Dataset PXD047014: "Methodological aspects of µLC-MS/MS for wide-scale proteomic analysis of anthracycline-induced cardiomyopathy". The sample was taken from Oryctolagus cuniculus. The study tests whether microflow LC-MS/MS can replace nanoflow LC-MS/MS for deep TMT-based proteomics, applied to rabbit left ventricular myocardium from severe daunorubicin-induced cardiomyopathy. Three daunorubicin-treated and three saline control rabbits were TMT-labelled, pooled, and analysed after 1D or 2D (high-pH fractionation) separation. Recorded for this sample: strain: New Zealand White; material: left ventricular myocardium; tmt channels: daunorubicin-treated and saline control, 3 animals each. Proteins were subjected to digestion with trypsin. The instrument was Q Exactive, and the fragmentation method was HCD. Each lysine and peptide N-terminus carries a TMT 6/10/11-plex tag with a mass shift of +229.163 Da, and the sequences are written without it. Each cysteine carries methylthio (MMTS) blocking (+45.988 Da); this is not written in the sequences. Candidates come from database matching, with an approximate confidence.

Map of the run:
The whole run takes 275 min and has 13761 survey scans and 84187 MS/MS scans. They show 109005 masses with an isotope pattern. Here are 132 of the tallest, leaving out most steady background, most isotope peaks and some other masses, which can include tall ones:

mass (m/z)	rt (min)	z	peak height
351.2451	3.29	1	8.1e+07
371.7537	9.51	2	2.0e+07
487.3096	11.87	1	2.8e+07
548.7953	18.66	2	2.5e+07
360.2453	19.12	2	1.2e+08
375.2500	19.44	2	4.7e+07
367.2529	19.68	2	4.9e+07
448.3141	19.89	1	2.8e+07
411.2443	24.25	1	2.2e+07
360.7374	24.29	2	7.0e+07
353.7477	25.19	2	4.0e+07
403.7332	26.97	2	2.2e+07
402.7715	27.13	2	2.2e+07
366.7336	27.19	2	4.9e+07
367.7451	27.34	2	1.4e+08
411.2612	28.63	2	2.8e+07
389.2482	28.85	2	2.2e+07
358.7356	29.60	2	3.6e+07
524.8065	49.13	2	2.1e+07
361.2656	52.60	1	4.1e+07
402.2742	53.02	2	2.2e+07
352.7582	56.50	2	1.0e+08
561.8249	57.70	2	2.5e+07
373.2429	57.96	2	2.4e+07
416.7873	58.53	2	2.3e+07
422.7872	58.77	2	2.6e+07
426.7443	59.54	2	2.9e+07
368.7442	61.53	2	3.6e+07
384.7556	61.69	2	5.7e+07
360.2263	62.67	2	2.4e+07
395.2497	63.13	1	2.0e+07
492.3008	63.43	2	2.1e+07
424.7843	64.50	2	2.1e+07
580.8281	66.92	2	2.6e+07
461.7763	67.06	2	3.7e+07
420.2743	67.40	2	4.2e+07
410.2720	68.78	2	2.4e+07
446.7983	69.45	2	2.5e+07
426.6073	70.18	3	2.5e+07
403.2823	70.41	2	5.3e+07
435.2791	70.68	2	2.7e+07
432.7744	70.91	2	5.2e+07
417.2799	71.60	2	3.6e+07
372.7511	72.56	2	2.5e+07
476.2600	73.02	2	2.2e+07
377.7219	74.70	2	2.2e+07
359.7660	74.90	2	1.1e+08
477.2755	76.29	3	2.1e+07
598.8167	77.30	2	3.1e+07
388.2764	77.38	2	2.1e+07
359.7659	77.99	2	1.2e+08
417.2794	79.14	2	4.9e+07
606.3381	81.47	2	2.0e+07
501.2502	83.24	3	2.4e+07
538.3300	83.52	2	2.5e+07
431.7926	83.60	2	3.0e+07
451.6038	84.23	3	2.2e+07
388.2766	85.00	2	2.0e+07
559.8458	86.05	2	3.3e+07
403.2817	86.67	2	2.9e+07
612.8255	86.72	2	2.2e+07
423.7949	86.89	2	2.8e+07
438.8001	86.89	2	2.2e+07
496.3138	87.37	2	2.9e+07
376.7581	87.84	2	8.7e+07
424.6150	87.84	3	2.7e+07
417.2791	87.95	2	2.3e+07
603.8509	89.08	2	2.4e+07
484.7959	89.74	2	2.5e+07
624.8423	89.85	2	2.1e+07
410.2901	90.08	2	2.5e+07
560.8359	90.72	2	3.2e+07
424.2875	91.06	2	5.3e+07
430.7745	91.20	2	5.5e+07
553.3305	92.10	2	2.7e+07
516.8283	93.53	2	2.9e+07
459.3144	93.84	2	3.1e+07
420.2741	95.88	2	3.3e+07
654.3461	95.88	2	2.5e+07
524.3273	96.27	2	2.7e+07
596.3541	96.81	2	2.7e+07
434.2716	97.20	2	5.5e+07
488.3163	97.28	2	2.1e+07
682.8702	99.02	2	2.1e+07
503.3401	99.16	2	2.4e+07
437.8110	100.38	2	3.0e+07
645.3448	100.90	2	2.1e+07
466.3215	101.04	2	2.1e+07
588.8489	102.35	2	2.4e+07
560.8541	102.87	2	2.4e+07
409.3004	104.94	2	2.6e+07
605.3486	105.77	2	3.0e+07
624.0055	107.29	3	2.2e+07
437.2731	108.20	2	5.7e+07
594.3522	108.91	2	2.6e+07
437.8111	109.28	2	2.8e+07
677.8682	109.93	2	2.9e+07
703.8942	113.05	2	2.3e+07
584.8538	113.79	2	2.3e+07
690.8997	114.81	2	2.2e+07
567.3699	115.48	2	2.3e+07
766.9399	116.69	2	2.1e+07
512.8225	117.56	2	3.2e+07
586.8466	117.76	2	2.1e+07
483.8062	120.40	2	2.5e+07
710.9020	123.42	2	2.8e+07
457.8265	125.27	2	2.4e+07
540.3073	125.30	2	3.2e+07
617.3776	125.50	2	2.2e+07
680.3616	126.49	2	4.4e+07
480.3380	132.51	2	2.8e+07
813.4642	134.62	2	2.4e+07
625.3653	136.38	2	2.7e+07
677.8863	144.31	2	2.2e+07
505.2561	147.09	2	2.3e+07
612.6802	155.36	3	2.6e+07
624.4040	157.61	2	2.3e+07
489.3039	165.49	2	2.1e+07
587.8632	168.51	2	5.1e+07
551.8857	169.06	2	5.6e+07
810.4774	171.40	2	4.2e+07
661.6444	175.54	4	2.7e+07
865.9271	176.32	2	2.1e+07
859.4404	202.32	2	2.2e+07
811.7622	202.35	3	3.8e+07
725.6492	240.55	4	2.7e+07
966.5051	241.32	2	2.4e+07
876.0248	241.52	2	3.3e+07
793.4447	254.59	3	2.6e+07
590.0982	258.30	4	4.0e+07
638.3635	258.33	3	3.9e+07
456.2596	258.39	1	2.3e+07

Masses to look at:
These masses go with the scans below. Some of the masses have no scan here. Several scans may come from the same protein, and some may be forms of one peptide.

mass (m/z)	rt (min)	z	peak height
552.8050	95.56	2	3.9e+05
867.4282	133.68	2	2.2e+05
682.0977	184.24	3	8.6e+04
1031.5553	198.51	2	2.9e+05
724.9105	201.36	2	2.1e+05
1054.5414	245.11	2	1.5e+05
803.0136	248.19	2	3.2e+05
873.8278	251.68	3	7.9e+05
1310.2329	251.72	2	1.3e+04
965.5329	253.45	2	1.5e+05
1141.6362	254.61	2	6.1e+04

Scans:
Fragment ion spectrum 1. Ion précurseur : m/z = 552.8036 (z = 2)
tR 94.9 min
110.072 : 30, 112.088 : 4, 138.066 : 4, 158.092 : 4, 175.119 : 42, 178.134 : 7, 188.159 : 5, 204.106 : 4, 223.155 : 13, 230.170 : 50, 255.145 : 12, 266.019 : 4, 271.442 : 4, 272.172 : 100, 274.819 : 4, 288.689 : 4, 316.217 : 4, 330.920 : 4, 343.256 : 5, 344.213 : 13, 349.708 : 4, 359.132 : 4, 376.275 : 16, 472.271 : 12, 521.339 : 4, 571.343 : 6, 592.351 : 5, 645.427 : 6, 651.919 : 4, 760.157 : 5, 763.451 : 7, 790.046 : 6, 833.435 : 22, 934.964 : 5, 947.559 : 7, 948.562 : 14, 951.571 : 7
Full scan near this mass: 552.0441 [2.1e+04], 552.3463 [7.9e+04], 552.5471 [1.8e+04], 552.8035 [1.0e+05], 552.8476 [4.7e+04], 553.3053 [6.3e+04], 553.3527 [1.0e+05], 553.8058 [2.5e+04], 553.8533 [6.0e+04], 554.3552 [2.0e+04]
Identified fragments: 112.088 imm. R-NH3, 158.092 y1-NH3, 175.119 y1, 230.170 cleaved tag, 255.145 y2-NH3, 272.172 y2, 316.217 a1, 344.213 b1, 472.271 b2, 571.343 b3, 833.435 b5
Putative peptide: NQVFDPR (confidence 95%)

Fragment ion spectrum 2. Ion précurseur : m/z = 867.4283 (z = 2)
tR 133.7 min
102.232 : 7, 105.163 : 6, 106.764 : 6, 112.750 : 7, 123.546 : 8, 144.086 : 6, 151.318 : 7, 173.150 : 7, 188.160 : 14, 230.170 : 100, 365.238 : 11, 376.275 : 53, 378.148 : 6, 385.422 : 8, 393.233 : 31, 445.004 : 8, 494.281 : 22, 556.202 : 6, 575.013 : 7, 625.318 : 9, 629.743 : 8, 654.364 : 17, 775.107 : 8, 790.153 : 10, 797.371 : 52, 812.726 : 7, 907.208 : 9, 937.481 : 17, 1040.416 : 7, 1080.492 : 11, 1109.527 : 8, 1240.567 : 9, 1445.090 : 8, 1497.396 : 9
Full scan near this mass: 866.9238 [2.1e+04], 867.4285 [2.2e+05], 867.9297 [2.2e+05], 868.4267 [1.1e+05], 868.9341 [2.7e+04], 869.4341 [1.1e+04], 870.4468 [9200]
Identified fragments: 230.170 cleaved tag, 365.238 a1, 376.275 y1, 393.233 b1, 494.281 b2, 625.318 b3, 654.364 y3, 797.371 b5, 937.481 y6, 1080.492 b8, 1109.527 y8, 1240.567 y9
Putative peptide: YTMGDAPDYDK (confidence 99%)

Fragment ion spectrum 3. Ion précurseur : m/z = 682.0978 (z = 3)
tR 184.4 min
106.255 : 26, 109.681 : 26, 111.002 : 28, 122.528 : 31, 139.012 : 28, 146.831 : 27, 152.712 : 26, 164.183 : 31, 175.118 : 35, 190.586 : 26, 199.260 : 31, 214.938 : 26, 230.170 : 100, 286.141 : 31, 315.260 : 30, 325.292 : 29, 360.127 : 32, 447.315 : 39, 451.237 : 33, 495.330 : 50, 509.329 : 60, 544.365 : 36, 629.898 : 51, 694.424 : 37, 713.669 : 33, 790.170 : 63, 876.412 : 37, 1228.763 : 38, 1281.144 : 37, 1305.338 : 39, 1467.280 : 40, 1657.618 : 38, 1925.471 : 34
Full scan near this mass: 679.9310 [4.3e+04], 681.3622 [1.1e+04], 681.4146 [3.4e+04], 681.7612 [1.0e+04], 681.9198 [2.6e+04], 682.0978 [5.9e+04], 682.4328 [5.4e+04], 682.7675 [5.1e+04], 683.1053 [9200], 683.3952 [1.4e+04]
Identified fragments: 230.170 cleaved tag, 315.260 a1, 447.315 y2, 509.329 b5 2+, 544.365 y3, 629.898 b7 2+, 694.424 b8 2+
Putative peptide: LKPGYLQELPAK (confidence 90%)

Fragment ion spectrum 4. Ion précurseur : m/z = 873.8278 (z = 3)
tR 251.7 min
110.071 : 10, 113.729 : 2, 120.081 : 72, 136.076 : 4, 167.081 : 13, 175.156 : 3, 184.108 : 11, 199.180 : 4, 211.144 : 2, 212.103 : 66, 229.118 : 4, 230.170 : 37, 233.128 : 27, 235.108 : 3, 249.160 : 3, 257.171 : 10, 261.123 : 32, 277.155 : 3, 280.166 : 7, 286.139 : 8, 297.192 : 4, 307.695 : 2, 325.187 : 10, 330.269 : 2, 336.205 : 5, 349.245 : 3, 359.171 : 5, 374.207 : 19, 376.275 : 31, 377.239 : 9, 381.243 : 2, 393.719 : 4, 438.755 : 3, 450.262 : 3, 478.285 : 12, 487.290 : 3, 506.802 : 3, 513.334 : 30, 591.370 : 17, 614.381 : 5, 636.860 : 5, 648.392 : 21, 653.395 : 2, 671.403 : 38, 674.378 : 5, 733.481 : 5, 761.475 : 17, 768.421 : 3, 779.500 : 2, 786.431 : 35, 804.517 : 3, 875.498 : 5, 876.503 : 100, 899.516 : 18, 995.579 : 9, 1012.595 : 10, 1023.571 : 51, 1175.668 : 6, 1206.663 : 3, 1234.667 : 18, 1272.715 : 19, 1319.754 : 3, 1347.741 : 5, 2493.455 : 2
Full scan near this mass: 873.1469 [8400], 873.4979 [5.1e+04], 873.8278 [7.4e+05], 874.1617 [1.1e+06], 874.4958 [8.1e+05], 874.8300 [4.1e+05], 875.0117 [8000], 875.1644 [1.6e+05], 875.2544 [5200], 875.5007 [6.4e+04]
Identified fragments: 110.071 imm. H, 120.081 imm. F, 136.076 imm. Y, 184.108 internal-PN-CO, 211.144 internal-LP, 212.103 internal-PN, 229.118 internal-LD, 230.170 cleaved tag, 233.128 internal-PY-CO, 249.160 internal-YL-CO, 257.171 y2 2+, 261.123 internal-PY, 277.155 internal-YL, 286.139 internal-GLD, 307.695 y3 2+, 325.187 internal-PNL, 336.205 y4 2+, 349.245 a1, 359.171 internal-FPN, 374.207 internal-LPY, 376.275 y1, 377.239 b1, 393.719 y5 2+, 450.262 y6 2+, 478.285 b2, 487.290 internal-LPYL, 506.802 y7 2+, 513.334 y2, 591.370 b3, 614.381 y3, 636.860 y9 2+, 648.392 b4, 653.395 y4-H2O, 671.403 y4, 733.481 a5, 761.475 b5, 768.421 y5-H2O, 786.431 y5, 876.503 b6, 899.516 y6, 995.579 y7-NH3, 1012.595 y7, 1023.571 b7, 1175.668 y8, 1206.663 a9, 1234.667 b9, 1272.715 y9, 1319.754 a10, 1347.741 b10
Putative peptide: FTLGLDFPNLPYLIDGTHK (confidence 99%)

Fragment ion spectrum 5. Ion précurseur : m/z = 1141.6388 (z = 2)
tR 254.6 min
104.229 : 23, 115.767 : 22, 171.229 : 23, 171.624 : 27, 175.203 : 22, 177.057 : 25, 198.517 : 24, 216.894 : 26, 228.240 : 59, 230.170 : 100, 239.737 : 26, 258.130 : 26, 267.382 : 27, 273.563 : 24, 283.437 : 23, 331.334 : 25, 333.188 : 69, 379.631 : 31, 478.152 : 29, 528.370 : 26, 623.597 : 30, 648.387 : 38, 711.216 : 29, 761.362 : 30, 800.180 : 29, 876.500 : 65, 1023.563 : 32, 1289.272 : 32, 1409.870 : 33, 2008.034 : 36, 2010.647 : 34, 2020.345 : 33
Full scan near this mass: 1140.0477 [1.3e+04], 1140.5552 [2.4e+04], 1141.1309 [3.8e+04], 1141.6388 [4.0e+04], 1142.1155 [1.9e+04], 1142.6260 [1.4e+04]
Identified fragments: 230.170 cleaved tag, 333.188 y3, 648.387 b4, 876.500 b6, 1023.563 b7
Putative peptide: FTLGLDFPNLPYLIDGTR selected as M+1 (confidence 60%)

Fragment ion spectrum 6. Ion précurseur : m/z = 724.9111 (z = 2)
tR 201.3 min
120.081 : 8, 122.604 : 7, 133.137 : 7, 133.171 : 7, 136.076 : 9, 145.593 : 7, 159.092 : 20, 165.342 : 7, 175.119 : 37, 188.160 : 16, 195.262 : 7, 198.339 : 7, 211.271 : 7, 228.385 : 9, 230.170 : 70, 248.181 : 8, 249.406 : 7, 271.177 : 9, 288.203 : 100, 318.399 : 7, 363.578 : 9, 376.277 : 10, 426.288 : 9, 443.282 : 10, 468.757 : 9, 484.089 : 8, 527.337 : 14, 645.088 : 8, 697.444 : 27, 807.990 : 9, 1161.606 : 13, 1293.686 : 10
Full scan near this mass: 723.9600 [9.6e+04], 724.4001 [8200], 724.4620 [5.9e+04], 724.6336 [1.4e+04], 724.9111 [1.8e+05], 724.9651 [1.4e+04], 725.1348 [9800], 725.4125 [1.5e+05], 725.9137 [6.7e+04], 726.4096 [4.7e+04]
Identified fragments: 136.076 imm. Y, 159.092 imm. W, 175.119 y1, 230.170 cleaved tag, 271.177 y2-NH3, 288.203 y2, 426.288 b2, 527.337 b3, 697.444 b5, 1161.606 b8
Putative peptide: PVTLGYWDIR (confidence 99%)

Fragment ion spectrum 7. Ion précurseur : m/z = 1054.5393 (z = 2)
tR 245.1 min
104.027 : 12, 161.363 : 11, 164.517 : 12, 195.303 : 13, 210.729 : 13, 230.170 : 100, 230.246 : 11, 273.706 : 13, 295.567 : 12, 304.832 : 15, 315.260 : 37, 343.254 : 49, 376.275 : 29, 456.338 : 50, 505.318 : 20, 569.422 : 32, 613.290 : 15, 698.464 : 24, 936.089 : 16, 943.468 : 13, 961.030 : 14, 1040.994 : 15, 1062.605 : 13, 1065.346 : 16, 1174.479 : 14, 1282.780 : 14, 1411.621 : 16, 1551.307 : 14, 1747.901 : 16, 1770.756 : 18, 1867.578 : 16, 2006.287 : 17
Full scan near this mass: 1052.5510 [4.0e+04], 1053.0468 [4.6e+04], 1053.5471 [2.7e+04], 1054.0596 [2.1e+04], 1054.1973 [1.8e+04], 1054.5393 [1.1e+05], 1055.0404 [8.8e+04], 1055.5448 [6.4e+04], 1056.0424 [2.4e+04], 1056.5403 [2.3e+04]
Identified fragments: 230.170 cleaved tag, 315.260 a1, 343.254 b1, 376.275 y1, 456.338 b2, 505.318 y2, 569.422 b3, 698.464 b4
Putative peptide: LLLEFTDTCYEEK (confidence 99%)

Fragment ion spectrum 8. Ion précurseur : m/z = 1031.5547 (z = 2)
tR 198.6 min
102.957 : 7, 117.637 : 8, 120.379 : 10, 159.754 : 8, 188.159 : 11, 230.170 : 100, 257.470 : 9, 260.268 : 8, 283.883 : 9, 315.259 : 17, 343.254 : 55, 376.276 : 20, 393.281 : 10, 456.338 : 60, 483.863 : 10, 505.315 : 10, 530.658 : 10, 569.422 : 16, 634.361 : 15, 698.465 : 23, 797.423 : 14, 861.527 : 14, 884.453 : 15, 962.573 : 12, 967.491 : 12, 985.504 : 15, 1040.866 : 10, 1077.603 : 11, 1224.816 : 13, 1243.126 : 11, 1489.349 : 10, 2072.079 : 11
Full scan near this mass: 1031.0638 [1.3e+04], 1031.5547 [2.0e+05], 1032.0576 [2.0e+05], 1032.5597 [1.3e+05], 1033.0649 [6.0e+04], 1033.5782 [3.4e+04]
Identified fragments: 230.170 cleaved tag, 315.259 a1, 343.254 b1, 376.276 y1, 456.338 b2, 505.315 y2, 569.422 b3, 634.361 y3, 698.465 b4, 797.423 y4, 861.527 b5, 884.453 y5, 962.573 b6, 967.491 y6-H2O, 985.504 y6, 1077.603 b7
Putative peptide: LLLEYTDTSYEEK (confidence 99%)

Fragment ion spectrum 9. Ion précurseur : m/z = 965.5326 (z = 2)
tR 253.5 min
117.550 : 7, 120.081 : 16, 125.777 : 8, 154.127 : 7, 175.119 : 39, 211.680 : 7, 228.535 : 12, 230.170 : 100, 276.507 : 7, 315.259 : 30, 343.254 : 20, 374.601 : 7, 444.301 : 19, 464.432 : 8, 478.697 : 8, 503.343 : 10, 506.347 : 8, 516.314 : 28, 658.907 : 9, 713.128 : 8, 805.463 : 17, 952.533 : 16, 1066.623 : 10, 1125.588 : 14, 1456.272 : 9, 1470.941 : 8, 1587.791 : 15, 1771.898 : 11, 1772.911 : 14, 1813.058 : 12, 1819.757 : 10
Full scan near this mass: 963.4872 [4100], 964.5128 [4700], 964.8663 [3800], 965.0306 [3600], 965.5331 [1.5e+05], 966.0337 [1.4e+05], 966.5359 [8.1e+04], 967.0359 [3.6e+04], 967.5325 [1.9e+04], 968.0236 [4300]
Identified fragments: 120.081 imm. F, 175.119 y1, 230.170 cleaved tag, 315.259 a1, 343.254 b1, 444.301 b2, 516.314 y4, 805.463 b5, 952.533 b6, 1125.588 y9, 1587.791 y13
Putative peptide: ITFVDFIAYDVIER (confidence 90%)

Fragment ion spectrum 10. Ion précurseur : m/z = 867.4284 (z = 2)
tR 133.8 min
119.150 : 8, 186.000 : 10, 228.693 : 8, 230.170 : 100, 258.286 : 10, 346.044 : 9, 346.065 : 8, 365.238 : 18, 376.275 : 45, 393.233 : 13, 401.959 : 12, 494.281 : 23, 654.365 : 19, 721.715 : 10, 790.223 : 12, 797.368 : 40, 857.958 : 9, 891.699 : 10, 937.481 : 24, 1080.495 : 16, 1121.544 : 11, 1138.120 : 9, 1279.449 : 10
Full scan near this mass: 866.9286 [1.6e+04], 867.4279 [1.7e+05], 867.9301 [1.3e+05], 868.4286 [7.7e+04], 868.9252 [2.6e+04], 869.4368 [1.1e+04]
Same precursor as scan 2 and at about the same time. The peaks in common include that scan's b1, b2, b5, b8, y1, y3 and y6.
Identified fragments: 230.170 cleaved tag, 365.238 a1, 376.275 y1, 393.233 b1, 494.281 b2, 654.365 y3, 797.368 b5, 937.481 y6, 1080.495 b8
Putative peptide: YTMGDAPDYDK (confidence 99%)

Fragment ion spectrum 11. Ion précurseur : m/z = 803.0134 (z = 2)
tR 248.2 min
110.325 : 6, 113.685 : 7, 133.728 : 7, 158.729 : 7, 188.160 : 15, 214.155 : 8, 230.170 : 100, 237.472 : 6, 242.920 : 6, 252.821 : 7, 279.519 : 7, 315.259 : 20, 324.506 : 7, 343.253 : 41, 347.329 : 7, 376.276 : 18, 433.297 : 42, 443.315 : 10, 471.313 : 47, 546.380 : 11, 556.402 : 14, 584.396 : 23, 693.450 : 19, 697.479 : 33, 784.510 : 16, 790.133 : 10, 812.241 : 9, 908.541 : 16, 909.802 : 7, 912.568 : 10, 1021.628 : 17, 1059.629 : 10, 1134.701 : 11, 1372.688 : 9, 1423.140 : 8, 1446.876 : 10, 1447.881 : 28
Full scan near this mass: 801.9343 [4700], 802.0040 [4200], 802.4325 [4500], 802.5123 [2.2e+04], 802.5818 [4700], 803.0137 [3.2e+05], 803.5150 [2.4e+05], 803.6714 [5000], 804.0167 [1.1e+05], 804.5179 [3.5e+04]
Identified fragments: 230.170 cleaved tag, 315.259 a1, 343.253 b1, 376.276 y1, 433.297 y2, 443.315 a2, 471.313 b2, 546.380 y3, 556.402 a3, 584.396 b3, 693.450 y4, 697.479 b4, 784.510 b5, 908.541 y6, 912.568 b6, 1021.628 y7, 1059.629 b7, 1134.701 y8
Putative peptide: LQLLSQFLGK (confidence 99%)

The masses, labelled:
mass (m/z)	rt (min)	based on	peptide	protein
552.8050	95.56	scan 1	NQVFDPR	a variant or close relative of GSTM3
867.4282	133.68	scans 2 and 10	YTMGDAPDYDK	GSTM3
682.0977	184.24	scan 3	LKPGYLQELPAK	a variant or close relative of GSTM3
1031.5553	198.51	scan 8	LLLEYTDTSYEEK	GSTM3
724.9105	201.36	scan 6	PVTLGYWDIR	GSTM3
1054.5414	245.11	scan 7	LLLEFTDTCYEEK	a variant or close relative of GSTM3
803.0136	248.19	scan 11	LQLLSQFLGK	a variant or close relative of GSTM3
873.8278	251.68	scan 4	FTLGLDFPNLPYLIDGTHK	GSTM3
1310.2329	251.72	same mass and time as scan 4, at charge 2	FTLGLDFPNLPYLIDGTHK	GSTM3
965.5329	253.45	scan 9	ITFVDFIAYDVIER	a variant or close relative of GSTM3
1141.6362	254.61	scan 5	FTLGLDFPNLPYLIDGTR selected as M+1 (uncertain)	a variant or close relative of GSTM3, if the peptide is right

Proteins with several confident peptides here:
- Scans 1, 2, 3, 4, 6, 7, 8, 9, 10 and 11: 9 peptides of Glutathione S-transferase (GSTM3, G1T0R9) or of its close relatives. Scan 5 may belong here too.